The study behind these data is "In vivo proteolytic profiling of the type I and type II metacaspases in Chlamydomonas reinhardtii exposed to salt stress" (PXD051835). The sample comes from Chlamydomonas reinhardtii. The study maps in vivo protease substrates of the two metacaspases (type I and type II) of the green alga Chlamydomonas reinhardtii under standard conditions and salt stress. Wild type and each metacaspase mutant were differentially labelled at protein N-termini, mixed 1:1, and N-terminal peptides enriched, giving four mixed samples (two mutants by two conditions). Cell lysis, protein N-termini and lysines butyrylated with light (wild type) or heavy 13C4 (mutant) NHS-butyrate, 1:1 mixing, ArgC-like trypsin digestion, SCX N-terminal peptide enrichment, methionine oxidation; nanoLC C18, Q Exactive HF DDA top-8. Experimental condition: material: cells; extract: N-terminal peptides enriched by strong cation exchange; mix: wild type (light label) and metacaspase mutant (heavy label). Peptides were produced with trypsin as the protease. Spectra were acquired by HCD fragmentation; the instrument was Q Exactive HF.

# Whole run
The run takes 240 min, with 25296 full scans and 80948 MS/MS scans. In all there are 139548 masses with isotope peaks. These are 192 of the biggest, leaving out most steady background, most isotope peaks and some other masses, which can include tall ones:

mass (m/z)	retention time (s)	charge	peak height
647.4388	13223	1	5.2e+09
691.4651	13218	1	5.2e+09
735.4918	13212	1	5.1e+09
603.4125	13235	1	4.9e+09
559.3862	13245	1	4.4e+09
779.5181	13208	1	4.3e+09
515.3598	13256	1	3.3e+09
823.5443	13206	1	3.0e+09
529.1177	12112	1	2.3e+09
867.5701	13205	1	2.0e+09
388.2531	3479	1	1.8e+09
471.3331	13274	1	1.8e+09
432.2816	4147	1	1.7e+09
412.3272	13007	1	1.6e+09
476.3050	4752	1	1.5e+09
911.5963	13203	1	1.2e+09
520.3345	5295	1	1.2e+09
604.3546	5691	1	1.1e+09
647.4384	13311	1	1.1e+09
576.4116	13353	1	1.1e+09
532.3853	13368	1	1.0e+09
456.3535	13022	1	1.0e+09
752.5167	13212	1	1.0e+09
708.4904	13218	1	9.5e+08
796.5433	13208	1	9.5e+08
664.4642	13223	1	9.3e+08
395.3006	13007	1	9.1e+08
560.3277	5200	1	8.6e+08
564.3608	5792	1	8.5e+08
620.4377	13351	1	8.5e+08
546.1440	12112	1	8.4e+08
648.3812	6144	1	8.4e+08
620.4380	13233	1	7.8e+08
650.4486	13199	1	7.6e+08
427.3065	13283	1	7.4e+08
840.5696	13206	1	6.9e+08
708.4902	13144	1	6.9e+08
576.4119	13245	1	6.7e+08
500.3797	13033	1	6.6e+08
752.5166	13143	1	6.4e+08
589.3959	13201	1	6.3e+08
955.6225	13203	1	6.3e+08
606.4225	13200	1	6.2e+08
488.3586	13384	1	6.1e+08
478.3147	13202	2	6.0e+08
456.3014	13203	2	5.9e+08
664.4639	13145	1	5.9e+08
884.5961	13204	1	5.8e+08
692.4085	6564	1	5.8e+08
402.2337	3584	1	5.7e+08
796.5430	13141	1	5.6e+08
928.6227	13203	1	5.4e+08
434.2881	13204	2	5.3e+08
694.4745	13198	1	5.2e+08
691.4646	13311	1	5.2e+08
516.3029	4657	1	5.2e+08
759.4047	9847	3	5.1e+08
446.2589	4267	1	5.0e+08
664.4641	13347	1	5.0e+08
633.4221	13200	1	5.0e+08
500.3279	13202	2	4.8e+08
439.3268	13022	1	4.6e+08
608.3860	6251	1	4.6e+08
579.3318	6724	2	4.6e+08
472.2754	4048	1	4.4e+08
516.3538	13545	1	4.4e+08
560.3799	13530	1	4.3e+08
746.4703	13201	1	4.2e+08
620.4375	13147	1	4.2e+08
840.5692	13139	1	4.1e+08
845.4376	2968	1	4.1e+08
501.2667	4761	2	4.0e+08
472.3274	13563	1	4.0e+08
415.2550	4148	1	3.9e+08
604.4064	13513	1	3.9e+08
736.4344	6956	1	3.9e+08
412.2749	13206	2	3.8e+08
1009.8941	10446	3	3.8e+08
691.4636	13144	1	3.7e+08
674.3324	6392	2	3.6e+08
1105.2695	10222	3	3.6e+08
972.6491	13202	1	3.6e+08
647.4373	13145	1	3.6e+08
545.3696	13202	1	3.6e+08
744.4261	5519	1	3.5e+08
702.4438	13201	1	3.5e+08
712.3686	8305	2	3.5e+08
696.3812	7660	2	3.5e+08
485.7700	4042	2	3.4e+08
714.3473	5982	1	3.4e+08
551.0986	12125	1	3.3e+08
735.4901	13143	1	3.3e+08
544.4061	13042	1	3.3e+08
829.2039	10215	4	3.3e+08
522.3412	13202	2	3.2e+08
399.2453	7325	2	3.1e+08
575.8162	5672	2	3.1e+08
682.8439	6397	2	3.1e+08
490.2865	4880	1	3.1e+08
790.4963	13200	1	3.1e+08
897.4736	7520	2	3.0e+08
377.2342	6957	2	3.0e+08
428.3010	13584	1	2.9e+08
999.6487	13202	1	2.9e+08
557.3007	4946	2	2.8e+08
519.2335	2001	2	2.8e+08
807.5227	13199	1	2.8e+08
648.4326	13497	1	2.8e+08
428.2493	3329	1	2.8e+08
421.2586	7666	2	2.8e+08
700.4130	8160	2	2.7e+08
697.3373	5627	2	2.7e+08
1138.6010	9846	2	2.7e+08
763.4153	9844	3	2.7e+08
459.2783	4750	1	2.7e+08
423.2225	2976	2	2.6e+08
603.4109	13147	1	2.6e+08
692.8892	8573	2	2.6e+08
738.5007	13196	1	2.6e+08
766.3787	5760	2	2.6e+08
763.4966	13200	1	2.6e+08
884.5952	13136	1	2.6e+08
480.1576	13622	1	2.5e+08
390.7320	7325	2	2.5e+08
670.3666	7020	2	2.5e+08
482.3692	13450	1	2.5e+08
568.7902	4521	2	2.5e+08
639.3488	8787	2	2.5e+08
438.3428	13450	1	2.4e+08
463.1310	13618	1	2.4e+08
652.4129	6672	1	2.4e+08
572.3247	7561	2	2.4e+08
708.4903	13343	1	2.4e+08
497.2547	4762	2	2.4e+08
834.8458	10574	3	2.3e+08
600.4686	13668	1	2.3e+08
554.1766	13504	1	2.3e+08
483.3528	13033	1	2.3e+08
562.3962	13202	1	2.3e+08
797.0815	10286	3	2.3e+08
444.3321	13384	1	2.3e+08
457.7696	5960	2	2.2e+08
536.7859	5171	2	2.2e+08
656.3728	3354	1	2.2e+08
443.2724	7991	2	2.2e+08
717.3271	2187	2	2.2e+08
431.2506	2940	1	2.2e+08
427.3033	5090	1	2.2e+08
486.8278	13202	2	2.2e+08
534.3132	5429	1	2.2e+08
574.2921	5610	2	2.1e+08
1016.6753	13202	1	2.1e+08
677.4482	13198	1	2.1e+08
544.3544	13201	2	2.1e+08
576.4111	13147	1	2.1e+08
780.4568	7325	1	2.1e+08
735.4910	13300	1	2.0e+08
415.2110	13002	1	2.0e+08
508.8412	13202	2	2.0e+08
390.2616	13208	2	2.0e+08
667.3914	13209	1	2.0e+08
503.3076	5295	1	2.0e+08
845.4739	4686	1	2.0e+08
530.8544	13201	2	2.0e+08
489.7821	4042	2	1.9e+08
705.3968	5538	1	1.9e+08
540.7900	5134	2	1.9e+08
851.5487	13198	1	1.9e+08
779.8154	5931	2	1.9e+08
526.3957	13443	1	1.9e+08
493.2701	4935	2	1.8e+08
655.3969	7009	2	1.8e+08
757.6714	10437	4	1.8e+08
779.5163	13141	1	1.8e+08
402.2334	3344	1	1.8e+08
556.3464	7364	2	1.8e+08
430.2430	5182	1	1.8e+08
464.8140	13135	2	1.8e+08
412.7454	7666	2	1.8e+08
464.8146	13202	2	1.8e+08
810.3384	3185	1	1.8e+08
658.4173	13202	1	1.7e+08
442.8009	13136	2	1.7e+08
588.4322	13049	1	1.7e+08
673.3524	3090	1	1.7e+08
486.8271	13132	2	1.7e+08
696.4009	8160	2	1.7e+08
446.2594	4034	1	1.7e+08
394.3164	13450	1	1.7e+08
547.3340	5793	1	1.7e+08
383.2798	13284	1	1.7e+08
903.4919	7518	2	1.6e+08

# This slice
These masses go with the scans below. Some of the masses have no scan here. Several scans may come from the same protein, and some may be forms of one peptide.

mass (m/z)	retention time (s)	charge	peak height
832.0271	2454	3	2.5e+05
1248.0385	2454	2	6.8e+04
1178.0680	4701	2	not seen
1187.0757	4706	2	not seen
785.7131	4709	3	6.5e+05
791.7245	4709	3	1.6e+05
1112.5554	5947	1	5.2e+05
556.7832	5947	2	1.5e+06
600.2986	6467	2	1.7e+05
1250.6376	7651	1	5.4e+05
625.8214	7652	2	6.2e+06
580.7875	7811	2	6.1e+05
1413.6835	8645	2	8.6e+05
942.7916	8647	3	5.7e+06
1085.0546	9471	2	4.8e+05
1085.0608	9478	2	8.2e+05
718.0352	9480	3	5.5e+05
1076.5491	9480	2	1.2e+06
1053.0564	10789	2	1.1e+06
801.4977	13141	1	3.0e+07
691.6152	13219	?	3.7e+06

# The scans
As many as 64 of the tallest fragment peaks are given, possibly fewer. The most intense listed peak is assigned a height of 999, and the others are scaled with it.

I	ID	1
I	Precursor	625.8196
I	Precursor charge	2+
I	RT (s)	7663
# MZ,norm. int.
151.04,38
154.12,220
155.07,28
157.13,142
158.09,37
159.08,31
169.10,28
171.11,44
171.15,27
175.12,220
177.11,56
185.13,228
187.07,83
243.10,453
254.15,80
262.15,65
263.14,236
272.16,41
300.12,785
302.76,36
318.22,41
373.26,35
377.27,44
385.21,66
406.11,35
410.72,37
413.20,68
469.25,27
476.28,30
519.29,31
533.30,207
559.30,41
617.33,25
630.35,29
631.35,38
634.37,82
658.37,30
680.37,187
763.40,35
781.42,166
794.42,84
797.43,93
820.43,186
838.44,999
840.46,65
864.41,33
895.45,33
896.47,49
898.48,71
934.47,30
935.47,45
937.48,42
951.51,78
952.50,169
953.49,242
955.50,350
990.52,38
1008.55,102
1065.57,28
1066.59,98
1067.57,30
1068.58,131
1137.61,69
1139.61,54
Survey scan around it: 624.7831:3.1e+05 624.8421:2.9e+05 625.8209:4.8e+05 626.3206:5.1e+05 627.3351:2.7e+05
Peaks accounted for: y1 +R = 175.12, y2 +S = 262.15, y4 +TL = 476.28, y5 +G = 533.30, y6 +F = 680.37, y7 +T = 781.42, y8 +G = 838.44, y10 +GI = 1008.55, b2 +[+42.0106]-AE = 243.10, b3 +G = 300.12, b4 +I = 413.20, y1-NH3 = 158.09, y7-H2O = 763.40, y8-H2O = 820.43, y8-H2O^2 = 410.72, a4 = 385.21, internal-GT = 159.08, internal-GI = 171.11, internal-EG = 187.07, internal-IGT-H2O = 254.15, internal-IGT = 272.16
Plausible peptides:
1. [+42.0106]-AEGIGTFGTLSR	0.99

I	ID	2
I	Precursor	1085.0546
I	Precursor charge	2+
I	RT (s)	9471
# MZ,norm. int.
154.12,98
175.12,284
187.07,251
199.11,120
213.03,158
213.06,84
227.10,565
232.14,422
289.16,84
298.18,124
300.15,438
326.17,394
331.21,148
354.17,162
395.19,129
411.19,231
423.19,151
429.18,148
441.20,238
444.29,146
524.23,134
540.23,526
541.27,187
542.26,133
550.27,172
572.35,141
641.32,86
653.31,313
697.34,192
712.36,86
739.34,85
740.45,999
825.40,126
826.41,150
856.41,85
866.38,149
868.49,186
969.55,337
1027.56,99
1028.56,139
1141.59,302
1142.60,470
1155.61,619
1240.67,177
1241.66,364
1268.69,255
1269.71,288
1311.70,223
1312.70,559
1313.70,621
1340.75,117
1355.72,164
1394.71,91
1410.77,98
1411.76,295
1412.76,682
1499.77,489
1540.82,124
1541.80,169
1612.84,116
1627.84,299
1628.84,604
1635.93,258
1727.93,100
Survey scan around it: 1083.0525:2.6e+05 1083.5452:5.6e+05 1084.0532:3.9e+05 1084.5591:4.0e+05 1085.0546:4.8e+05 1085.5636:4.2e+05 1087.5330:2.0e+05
Peaks accounted for: y1 +R = 175.12, y2 +G = 232.14, y3 +V = 331.21, y4 +L = 444.29, y6 +GA = 572.35, y9 +QPA = 868.49, y10 +T = 969.55, y12 +AD = 1155.61, y13 +L = 1268.69, y14 +S = 1355.72, y15 +G = 1412.76, y16 +S = 1499.77, y17 +L = 1612.84, b3-NH3 = 354.17, b4-NH3 = 411.19, b5-NH3 = 540.23, b6-NH3 = 653.31, internal-ELG = 300.15
Plausible peptides:
1. QELGELSGSLADTQPAGALVGR	0.99

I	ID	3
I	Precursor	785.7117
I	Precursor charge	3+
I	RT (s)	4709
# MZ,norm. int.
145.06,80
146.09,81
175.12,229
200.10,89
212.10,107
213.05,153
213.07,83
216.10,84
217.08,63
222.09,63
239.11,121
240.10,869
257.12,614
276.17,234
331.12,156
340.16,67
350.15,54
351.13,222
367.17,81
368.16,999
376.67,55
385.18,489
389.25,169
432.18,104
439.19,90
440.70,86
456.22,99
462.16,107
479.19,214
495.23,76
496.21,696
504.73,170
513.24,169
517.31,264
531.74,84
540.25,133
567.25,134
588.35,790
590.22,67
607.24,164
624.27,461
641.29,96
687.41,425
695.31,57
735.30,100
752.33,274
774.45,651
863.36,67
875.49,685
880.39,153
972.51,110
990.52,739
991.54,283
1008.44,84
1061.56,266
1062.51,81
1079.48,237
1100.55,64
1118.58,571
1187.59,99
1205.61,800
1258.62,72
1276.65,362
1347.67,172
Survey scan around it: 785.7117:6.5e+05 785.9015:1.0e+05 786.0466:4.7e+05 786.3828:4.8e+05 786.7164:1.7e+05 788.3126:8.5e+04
Peaks accounted for: y1 +R = 175.12, y2 +T = 276.17, y3 +I = 389.25, y4 +Q = 517.31, y5 +A = 588.35, y6 +V = 687.41, y7 +S = 774.45, y8 +T = 875.49, y9 +D = 990.52, y10 +A = 1061.56, y11 +G = 1118.58, y12 +S = 1205.61, y13 +A = 1276.65, y14 +A = 1347.67, b2 +[-17.0265]-QQ = 240.10, b3 +Q = 368.16, b4 +Q = 496.21, b5 +Q = 624.27, b6 +Q = 752.33, b7 +Q = 880.39, b8 +Q = 1008.44, b9 +A = 1079.48, y9-H2O = 972.51, y12-H2O = 1187.59, b2-H2O = 222.09, b3-H2O = 350.15, b3-NH3 = 351.13, b4-NH3 = 479.19, b5-NH3 = 607.24, b6-NH3 = 735.30, b7-NH3 = 863.36, a2 = 212.10, a3 = 340.16, internal-SG = 145.06, internal-QA = 200.10, internal-ASG = 216.10, internal-DT = 217.08, internal-QQ = 257.12, internal-SGAD = 331.12, internal-QQQ = 385.18, internal-QQQA = 456.22, internal-QQQQ = 513.24
Plausible peptides:
1. [-17.0265]-QQQQQQQQAASGADTSVAQITR	0.99

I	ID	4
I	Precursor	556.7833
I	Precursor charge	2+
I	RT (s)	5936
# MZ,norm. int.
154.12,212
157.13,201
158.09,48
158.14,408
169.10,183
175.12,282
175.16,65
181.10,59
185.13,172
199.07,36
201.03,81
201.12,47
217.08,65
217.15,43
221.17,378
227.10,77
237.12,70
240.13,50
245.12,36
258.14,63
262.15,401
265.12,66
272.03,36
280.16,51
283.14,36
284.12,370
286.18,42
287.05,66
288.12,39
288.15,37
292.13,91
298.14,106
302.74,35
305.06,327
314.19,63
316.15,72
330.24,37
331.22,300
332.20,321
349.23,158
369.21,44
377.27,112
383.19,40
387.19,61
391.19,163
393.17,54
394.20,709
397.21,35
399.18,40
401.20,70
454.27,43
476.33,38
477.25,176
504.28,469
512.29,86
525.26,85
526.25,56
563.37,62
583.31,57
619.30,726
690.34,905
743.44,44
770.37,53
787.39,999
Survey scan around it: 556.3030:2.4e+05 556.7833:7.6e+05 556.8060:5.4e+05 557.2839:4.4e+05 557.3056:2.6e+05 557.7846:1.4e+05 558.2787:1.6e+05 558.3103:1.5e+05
Peaks accounted for: y1 +R = 175.12, y2 +S = 262.15, y3 +E = 391.19, y4 +L = 504.28, y5 +D = 619.30, y6 +A = 690.34, y7 +P = 787.39, y7^2 = 394.20, y1-NH3 = 158.09, y2-NH3 = 245.12, y7-NH3 = 770.37, internal-PA = 169.10, internal-ES-H2O = 199.07, internal-ES = 217.08, internal-PAD = 284.12, internal-LPAD = 397.21, internal-PADLE = 526.25
Plausible peptides:
1. [-17.0265]-QTLPADLESR	0.99

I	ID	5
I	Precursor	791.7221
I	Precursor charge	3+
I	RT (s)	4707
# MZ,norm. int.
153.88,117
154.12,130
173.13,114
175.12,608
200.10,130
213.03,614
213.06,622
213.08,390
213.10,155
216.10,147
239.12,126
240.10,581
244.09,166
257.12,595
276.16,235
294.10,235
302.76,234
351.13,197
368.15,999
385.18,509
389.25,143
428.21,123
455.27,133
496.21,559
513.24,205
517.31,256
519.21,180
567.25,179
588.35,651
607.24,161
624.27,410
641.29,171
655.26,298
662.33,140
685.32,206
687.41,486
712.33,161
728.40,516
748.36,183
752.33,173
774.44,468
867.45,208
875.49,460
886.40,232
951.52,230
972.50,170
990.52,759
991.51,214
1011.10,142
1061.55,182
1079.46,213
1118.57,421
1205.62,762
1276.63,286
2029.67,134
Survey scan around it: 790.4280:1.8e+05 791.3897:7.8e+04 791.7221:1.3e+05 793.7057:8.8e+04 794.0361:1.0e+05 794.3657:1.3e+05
Peaks accounted for: y1 +R = 175.12, y2 +T = 276.16, y3 +I = 389.25, y4 +Q = 517.31, y5 +A = 588.35, y6 +V = 687.41, y7 +S = 774.44, y8 +T = 875.49, y9 +D = 990.52, y10 +A = 1061.55, y11 +G = 1118.57, y12 +S = 1205.62, y13 +A = 1276.63, b2 +QQ = 257.12, b3 +Q = 385.18, b4 +Q = 513.24, y9-H2O = 972.50, b2-H2O = 239.12, b2-NH3 = 240.10, b3-NH3 = 368.15, b4-NH3 = 496.21, b5-NH3 = 624.27, b6-NH3 = 752.33, internal-ASG = 216.10, internal-GAD = 244.09
Plausible peptides:
1. QQQQQQQQAASGADTSVAQITR at M+1	0.90

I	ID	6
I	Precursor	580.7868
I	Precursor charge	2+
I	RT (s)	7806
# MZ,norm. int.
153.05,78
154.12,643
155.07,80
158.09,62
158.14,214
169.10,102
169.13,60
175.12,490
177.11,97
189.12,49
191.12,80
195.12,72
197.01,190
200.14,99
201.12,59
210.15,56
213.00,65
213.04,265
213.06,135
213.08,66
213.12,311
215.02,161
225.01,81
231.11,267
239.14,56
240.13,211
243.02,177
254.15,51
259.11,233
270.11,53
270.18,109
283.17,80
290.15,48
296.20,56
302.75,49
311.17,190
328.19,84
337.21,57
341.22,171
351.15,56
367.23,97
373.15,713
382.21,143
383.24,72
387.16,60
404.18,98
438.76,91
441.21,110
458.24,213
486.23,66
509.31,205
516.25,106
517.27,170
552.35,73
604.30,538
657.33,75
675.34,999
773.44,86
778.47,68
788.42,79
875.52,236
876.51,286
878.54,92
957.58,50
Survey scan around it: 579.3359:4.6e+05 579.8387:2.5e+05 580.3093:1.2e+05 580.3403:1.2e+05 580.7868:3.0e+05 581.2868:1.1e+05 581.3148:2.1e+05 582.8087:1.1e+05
Peaks accounted for: y1 +R = 175.12, y2 +D = 290.15, y3 +N = 404.18, y4 +L = 517.27, y5 +S = 604.30, y6 +A = 675.34, y7 +I = 788.42, b2 +[-17.0265]-QF = 259.11, b3 +N = 373.15, b4 +I = 486.23, y1-NH3 = 158.09, y3-NH3 = 387.16, y6-H2O = 657.33, a2 = 231.11, a4 = 458.24
Plausible peptides:
1. [-17.0265]-QFNIASLNDR	0.99

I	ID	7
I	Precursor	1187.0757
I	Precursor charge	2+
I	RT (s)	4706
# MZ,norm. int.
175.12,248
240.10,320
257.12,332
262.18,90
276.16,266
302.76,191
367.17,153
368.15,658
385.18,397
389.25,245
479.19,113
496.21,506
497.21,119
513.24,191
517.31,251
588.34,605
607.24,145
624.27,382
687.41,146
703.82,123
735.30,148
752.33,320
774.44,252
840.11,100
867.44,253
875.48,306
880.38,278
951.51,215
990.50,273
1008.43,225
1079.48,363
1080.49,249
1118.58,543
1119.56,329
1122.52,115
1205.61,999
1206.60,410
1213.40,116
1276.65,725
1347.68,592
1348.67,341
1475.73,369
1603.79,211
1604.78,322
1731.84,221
Peaks accounted for: y1 +R = 175.12, y2 +T = 276.16, y3 +I = 389.25, y4 +Q = 517.31, y5 +A = 588.34, y6 +V = 687.41, y7 +S = 774.44, y8 +T = 875.48, y9 +D = 990.50, y11 +GA = 1118.58, y12 +S = 1205.61, y13 +A = 1276.65, y14 +A = 1347.68, y15 +Q = 1475.73, y16 +Q = 1603.79, y17 +Q = 1731.84, b2 +QQ = 257.12, b3 +Q = 385.18, b4 +Q = 513.24, b2-NH3 = 240.10, b3-H2O = 367.17, b3-NH3 = 368.15, b4-NH3 = 496.21, b5-NH3 = 624.27, b6-NH3 = 752.33, b7-NH3 = 880.38, b8-NH3 = 1008.43, b9-NH3 = 1079.48, y16 M+1 = 1604.78
Plausible peptides:
1. QQQQQQQQAASGADTSVAQITR at M+1	0.95

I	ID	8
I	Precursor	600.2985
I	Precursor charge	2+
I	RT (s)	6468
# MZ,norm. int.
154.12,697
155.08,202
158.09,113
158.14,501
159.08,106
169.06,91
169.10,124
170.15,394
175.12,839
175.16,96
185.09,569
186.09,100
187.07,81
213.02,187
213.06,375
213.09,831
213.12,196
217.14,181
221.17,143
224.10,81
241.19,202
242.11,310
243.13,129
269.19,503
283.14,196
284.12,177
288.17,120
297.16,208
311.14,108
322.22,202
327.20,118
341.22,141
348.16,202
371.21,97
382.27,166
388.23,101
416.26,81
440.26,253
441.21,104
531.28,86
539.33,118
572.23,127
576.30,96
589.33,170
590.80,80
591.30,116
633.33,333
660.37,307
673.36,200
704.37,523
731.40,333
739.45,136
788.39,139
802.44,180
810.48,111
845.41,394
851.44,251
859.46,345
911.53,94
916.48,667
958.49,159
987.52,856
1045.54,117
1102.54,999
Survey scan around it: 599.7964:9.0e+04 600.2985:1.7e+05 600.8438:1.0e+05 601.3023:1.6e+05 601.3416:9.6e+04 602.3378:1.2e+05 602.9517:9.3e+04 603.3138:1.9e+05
Peaks accounted for: y1 +R = 175.12, y4 +GLA = 416.26, y6 +QE = 673.36, y7 +D = 788.39, y8 +G = 845.41, y9 +L = 958.49, y10 +S = 1045.54, y11 +G = 1102.54, b2 +PG = 155.08, b3 +S = 242.11, y1-NH3 = 158.09, b3-H2O = 224.10, precursor-H2O^2 = 591.30
Plausible peptides:
1. PGSLGDQEGLAR	0.99

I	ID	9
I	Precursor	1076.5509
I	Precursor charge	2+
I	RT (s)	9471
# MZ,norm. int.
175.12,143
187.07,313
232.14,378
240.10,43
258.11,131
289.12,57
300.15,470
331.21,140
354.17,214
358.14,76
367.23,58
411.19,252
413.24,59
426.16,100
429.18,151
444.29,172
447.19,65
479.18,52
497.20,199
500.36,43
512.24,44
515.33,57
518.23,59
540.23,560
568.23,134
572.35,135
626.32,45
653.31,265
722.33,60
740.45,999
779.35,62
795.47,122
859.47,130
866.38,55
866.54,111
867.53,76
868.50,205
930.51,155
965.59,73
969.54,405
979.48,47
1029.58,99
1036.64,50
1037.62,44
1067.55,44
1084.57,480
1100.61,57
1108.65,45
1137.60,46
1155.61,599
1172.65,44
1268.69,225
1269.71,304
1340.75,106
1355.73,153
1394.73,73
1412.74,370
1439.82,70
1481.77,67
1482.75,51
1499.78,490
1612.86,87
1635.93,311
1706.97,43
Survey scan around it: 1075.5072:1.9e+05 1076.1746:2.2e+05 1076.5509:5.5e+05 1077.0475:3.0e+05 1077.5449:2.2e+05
Relative to scan 2, the neutral mass is about 17.01 Da lighter. Recurring here: that scan's y9, y10, y12, y13, y14, y15, y16 and y17.
Peaks accounted for: y1 +R = 175.12, y2 +G = 232.14, y3 +V = 331.21, y4 +L = 444.29, y5 +A = 515.33, y6 +G = 572.35, y8 +PA = 740.45, y9 +Q = 868.50, y10 +T = 969.54, y11 +D = 1084.57, y12 +A = 1155.61, y13 +L = 1268.69, y14 +S = 1355.73, y15 +G = 1412.74, y16 +S = 1499.78, y17 +L = 1612.86, b3 +[-17.0265]-QEL = 354.17, b4 +G = 411.19, b5 +E = 540.23, b6 +L = 653.31, y12-H2O = 1137.60, y15-H2O = 1394.73, y16-H2O = 1481.77, y16-NH3 = 1482.75, b7-H2O = 722.33, b8-H2O = 779.35, a5 = 512.24, internal-GE = 187.07, internal-ELG = 300.15, internal-LGEL = 413.24
Plausible peptides:
1. [-17.0265]-QELGELSGSLADTQPAGALVGR	0.99

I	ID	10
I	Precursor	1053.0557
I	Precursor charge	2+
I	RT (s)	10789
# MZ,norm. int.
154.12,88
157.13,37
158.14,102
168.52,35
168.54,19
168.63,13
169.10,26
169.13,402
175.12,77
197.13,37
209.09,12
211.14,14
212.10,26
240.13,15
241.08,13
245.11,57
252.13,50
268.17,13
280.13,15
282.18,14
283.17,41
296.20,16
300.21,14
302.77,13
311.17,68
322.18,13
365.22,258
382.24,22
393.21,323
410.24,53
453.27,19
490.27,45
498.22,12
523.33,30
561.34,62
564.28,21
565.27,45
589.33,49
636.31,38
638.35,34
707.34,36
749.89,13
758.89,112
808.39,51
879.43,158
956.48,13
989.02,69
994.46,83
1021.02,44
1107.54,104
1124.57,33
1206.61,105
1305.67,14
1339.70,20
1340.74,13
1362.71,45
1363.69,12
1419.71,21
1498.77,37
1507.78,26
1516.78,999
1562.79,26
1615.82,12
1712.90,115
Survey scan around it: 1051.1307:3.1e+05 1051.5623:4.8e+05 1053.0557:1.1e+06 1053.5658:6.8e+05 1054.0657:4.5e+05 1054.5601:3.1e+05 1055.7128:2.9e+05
Peaks accounted for: y1 +R = 175.12, y2 +F = 322.18, y5 +GDA = 565.27, y6 +A = 636.31, y7 +A = 707.34, y8 +T = 808.39, y9 +A = 879.43, y10 +D = 994.46, y11 +L = 1107.54, y12 +V = 1206.61, y13 +V = 1305.67, y14 +G = 1362.71, y15 +G = 1419.71, y16 +P = 1516.78, y16^2 = 758.89, b2 +[-17.0265]-QP = 209.09, b3 +A = 280.13, b4 +L = 393.21, b5 +P = 490.27, b6 +V = 589.33, b19 = 1712.90, y16-H2O = 1498.77, y16-H2O^2 = 749.89, y21-NH3^2 = 989.02, a3 = 252.13, a4 = 365.22, a6 = 561.34, internal-PA = 169.10, internal-PV-CO = 169.13, internal-PV = 197.13, internal-LP = 211.14, internal-PGG = 212.10, internal-PAL = 282.18, internal-VPGG = 311.17, internal-PGGVV = 410.24
Plausible peptides:
1. [-17.0265]-QPALPVPGGVVLDATAAGDAFR	0.99

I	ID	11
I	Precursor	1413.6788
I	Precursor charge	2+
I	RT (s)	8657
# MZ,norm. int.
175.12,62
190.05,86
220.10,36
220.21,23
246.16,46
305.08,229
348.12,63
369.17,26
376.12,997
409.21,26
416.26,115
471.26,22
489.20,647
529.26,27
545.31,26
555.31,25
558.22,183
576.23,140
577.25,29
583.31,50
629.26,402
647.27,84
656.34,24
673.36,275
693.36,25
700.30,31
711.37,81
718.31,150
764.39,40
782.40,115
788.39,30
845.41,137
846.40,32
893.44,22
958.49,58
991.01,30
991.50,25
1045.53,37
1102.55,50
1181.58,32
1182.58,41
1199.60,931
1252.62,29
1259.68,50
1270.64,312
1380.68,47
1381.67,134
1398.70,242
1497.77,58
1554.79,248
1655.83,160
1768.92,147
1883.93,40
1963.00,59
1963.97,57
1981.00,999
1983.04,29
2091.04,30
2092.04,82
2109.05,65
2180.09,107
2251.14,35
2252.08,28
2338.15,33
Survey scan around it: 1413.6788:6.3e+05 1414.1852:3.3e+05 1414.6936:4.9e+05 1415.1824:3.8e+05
Against scan 8, the neutral mass is about 1626.76 Da heavier. The peaks in common include that scan's y1, y4, y6, y7, y8, y9, y10 and y11.
Peaks accounted for: y1 +R = 175.12, y2 +A = 246.16, y4 +GL = 416.26, y5 +E = 545.31, y6 +Q = 673.36, y7 +D = 788.39, y8 +G = 845.41, y9 +L = 958.49, y10 +S = 1045.53, y11 +G = 1102.55, y12 +P = 1199.60, y13 +A = 1270.64, y14 +Q = 1398.70, y15 +V = 1497.77, y16 +G = 1554.79, y17 +T = 1655.83, y18 +L = 1768.92, y20 +PD = 1981.00, y20^2 = 991.01, y21 +Q = 2109.05, y22 +A = 2180.09, y23 +A = 2251.14, y24 +S = 2338.15, b1 +[+42.0106]-M[+15.9949] = 190.05, b2 +D = 305.08, b3 +A = 376.12, b4 +L = 489.20, b5 +S = 576.23, b6 +A = 647.27, b7 +A = 718.31, y12-H2O = 1181.58, y12-NH3 = 1182.58, y13-H2O = 1252.62, y14-H2O = 1380.68, y14-NH3 = 1381.67, y20-H2O = 1963.00, y21-H2O = 2091.04, y21-NH3 = 2092.04, b5-H2O = 558.22, b6-H2O = 629.26, b7-H2O = 700.30, a3 = 348.12, internal-PDLTGV = 583.31
Plausible peptides:
1. [+42.0106]-M[+15.9949]DALSAAQPDLTGVQAPGSLGDQEGLAR	0.99

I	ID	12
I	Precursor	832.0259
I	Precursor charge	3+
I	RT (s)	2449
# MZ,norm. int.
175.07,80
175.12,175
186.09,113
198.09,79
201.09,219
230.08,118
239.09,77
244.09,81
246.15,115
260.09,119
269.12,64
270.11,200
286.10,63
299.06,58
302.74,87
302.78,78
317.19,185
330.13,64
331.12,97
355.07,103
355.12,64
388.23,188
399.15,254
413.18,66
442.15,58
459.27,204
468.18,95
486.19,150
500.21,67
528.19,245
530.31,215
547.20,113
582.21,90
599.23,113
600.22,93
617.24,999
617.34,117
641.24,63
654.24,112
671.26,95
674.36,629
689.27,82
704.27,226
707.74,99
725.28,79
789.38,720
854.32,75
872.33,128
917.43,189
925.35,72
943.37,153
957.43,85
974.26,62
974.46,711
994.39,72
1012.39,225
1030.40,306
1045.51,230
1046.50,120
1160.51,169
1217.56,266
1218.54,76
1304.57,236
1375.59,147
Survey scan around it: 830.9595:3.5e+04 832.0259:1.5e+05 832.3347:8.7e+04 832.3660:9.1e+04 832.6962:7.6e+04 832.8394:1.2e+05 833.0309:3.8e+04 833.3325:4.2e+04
Peaks accounted for: y1 +R = 175.12, y2 +A = 246.15, y3 +A = 317.19, y4 +A = 388.23, y5 +A = 459.27, y6 +A = 530.31, y7 +S = 617.34, y8 +G = 674.36, y9 +D = 789.38, y10 +Q = 917.43, y11 +G = 974.46, y12 +A = 1045.51, y13 +D = 1160.51, y14 +G = 1217.56, y15 +S = 1304.57, b2 +SS = 175.07, b6 = 547.20, b8 +AA = 689.27, y11-NH3 = 957.43, b3-H2O = 286.10, b7-H2O = 600.22, b8-H2O = 671.26, b11-H2O = 943.37, b12-H2O = 1030.40, internal-GQ = 186.09, internal-QD = 244.09, internal-SGD = 260.09, internal-ASGD = 331.12
Plausible peptides:
1. SSEDGAAAGSQSAASGDAGQDGSAAAAAR	0.99

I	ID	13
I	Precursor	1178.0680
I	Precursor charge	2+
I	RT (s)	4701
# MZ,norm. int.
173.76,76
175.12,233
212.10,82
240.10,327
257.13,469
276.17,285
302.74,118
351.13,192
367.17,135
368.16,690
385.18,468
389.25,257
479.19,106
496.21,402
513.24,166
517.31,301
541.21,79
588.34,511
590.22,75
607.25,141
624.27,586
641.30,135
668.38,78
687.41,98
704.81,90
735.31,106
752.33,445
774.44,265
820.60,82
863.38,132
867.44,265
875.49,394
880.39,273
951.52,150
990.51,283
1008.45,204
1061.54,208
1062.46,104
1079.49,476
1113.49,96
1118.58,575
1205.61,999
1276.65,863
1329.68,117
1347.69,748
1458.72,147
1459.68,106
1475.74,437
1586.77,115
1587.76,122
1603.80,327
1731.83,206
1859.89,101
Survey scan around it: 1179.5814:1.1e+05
Same neutral mass as scan 3, at another charge and at about the same time. The peaks in common include that scan's y7, y8, y9, y10, y11, y12, y13 and y14.
Peaks accounted for: y1 +R = 175.12, y2 +T = 276.17, y3 +I = 389.25, y4 +Q = 517.31, y5 +A = 588.34, y6 +V = 687.41, y7 +S = 774.44, y8 +T = 875.49, y9 +D = 990.51, y10 +A = 1061.54, y11 +G = 1118.58, y12 +S = 1205.61, y13 +A = 1276.65, y14 +A = 1347.69, y15 +Q = 1475.74, y16 +Q = 1603.80, y17 +Q = 1731.83, y18 +Q = 1859.89, b2 +[-17.0265]-QQ = 240.10, b3 +Q = 368.16, b4 +Q = 496.21, b5 +Q = 624.27, b6 +Q = 752.33, b7 +Q = 880.39, b8 +Q = 1008.45, b9 +A = 1079.49, y14-H2O = 1329.68, y15-NH3 = 1458.72, y16-NH3 = 1586.77, b3-NH3 = 351.13, b4-NH3 = 479.19, b5-NH3 = 607.25, b6-NH3 = 735.31, b7-NH3 = 863.38, b9-NH3 = 1062.46, a2 = 212.10, internal-QQ = 257.13, internal-QQQ = 385.18, internal-QQQQ = 513.24, y16-NH3 M+1 = 1587.76
Plausible peptides:
1. [-17.0265]-QQQQQQQQAASGADTSVAQITR	0.99

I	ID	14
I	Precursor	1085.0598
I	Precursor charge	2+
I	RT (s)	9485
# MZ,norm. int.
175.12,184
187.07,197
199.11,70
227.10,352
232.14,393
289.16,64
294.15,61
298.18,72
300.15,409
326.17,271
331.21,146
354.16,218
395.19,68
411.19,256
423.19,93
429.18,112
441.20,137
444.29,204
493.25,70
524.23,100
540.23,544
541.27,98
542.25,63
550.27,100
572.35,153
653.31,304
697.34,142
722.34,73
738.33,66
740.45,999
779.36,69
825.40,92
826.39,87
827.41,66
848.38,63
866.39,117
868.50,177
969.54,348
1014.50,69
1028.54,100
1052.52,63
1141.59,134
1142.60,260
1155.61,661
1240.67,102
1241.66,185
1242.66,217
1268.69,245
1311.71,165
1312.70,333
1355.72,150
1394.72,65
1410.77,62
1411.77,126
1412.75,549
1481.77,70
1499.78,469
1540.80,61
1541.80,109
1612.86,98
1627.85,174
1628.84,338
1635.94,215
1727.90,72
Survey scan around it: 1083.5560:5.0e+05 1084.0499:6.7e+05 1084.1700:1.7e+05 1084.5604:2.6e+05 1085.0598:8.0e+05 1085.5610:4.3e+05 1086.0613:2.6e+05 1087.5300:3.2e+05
The same precursor as scan 2 and at about the same time. Recurring here: that scan's y9, y10, y12, y13, y14, y15, y16 and y17.
Peaks accounted for: y1 +R = 175.12, y2 +G = 232.14, y3 +V = 331.21, y4 +L = 444.29, y6 +GA = 572.35, y8 +PA = 740.45, y9 +Q = 868.50, y10 +T = 969.54, y12 +AD = 1155.61, y13 +L = 1268.69, y14 +S = 1355.72, y15 +G = 1412.75, y16 +S = 1499.78, y17 +L = 1612.86, b10 = 1014.50, y15-H2O = 1394.72, y16-H2O = 1481.77, b3-NH3 = 354.16, b4-NH3 = 411.19, b5-NH3 = 540.23, b6-NH3 = 653.31, internal-GE = 187.07, internal-ELG = 300.15
Plausible peptides:
1. QELGELSGSLADTQPAGALVGR	0.99

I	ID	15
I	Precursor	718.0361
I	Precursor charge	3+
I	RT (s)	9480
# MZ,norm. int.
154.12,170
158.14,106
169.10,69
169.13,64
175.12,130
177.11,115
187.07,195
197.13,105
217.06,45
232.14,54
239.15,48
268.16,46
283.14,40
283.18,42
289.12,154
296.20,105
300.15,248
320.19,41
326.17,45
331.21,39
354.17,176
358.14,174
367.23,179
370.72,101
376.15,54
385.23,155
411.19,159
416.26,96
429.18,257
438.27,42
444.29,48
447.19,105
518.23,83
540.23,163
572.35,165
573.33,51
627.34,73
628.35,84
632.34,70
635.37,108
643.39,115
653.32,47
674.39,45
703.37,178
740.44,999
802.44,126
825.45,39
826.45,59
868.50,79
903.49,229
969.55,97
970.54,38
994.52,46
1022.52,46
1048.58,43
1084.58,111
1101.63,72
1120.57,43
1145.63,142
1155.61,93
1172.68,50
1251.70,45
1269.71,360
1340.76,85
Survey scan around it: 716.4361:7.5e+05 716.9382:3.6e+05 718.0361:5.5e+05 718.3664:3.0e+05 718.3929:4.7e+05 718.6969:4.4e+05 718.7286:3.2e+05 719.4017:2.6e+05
The same neutral mass as scan 9, in a different charge state and at about the same time. Recurring here: scan 9's y3, y4, y6, y8, y9, y10, y11 and y12.
Peaks accounted for: y1 +R = 175.12, y2 +G = 232.14, y3 +V = 331.21, y4 +L = 444.29, y6 +GA = 572.35, y7 +A = 643.39, y8 +P = 740.44, y8^2 = 370.72, y9 +Q = 868.50, y10 +T = 969.55, y11 +D = 1084.58, y12 +A = 1155.61, b3 +[-17.0265]-QEL = 354.17, b4 +G = 411.19, b5 +E = 540.23, b6 +L = 653.32, a3 = 326.17, internal-ELG = 300.15
Plausible peptides:
1. [-17.0265]-QELGELSGSLADTQPAGALVGR	0.99

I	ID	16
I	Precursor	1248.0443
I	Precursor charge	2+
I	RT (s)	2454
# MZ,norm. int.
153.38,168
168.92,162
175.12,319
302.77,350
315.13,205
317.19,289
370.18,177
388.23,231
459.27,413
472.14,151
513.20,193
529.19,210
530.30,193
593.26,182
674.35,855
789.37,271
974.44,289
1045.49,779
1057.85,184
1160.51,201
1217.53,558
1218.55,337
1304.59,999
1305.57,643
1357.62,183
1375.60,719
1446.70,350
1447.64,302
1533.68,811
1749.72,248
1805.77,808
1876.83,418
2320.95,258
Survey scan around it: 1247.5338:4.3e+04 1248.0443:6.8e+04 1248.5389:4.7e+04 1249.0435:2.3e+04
Peaks accounted for: y1 +R = 175.12, y3 +AA = 317.19, y4 +A = 388.23, y5 +A = 459.27, y6 +A = 530.30, y8 +GS = 674.35, y9 +D = 789.37, y12 +AGQ = 1045.49, y13 +D = 1160.51, y14 +G = 1217.53, y15 +S = 1304.59, y16 +A = 1375.60, y18 +SA = 1533.68, y21 +GSQ = 1805.77, y22 +A = 1876.83, y23^2 +A = 974.44, y16-H2O = 1357.62, b6-H2O = 529.19, internal-DGAA = 315.13
Plausible peptides:
1. SSEDGAAAGSQSAASGDAGQDGSAAAAAR at M+1	0.99

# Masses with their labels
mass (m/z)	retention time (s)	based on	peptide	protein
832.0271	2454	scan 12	SSEDGAAAGSQSAASGDAGQDGSAAAAAR	Ribokinase (A0A2K3D4U7)
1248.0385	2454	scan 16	SSEDGAAAGSQSAASGDAGQDGSAAAAAR at M+1	Ribokinase (A0A2K3D4U7)
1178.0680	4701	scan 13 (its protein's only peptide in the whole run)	[-17.0265]-QQQQQQQQAASGADTSVAQITR	Methyltransferase domain-containing protein (A0A2K3E2E6) (rests on one peptide)
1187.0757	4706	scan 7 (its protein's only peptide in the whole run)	QQQQQQQQAASGADTSVAQITR at M+1	Methyltransferase domain-containing protein (A0A2K3E2E6) (rests on one peptide)
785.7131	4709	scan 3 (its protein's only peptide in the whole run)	[-17.0265]-QQQQQQQQAASGADTSVAQITR	Methyltransferase domain-containing protein (A0A2K3E2E6) (rests on one peptide)
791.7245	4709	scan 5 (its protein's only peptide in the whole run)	QQQQQQQQAASGADTSVAQITR at M+1	Methyltransferase domain-containing protein (A0A2K3E2E6) (rests on one peptide)
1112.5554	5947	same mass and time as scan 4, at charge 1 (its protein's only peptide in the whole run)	[-17.0265]-QTLPADLESR	Uncharacterized protein (A8HVA6) (rests on one peptide)
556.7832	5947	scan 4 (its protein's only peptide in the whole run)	[-17.0265]-QTLPADLESR	Uncharacterized protein (A8HVA6) (rests on one peptide)
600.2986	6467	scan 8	PGSLGDQEGLAR	RRM domain-containing protein (A0A2K3DU90)
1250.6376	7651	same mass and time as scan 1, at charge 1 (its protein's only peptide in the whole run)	[+42.0106]-AEGIGTFGTLSR	DRC7 (rests on one peptide)
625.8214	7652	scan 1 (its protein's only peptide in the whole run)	[+42.0106]-AEGIGTFGTLSR	DRC7 (rests on one peptide)
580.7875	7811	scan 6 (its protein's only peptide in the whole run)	[-17.0265]-QFNIASLNDR	Uncharacterized protein (A8IR01) (rests on one peptide)
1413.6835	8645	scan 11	[+42.0106]-M[+15.9949]DALSAAQPDLTGVQAPGSLGDQEGLAR	RRM domain-containing protein (A0A2K3DU90)
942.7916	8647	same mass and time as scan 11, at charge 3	[+42.0106]-M[+15.9949]DALSAAQPDLTGVQAPGSLGDQEGLAR	RRM domain-containing protein (A0A2K3DU90)
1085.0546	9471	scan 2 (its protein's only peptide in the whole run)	QELGELSGSLADTQPAGALVGR	RNA cytidine acetyltransferase (A0A2K3DYI2) (rests on one peptide)
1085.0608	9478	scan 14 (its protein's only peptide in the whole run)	QELGELSGSLADTQPAGALVGR	RNA cytidine acetyltransferase (A0A2K3DYI2) (rests on one peptide)
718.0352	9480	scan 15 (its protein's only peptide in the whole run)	[-17.0265]-QELGELSGSLADTQPAGALVGR	RNA cytidine acetyltransferase (A0A2K3DYI2) (rests on one peptide)
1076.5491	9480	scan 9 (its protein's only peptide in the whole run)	[-17.0265]-QELGELSGSLADTQPAGALVGR	RNA cytidine acetyltransferase (A0A2K3DYI2) (rests on one peptide)
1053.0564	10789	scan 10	[-17.0265]-QPALPVPGGVVLDATAAGDAFR	Ribokinase (A0A2K3D4U7)
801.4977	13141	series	probably a PEG-type polymer or detergent, in a series 44.026 Da apart in neutral mass	-
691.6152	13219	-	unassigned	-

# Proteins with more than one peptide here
- Scans 8 and 11: 2 peptides of RRM domain-containing protein (CHLRE_04g219950v5, A0A2K3DU90). These scans cover residues 1-28 of its 438 residues.
- Scans 10, 12 and 16: 2 peptides of Ribokinase (CHLRE_12g531150v5, A0A2K3D4U7). These scans cover residues 345-366 and 576-604 of its 978 residues.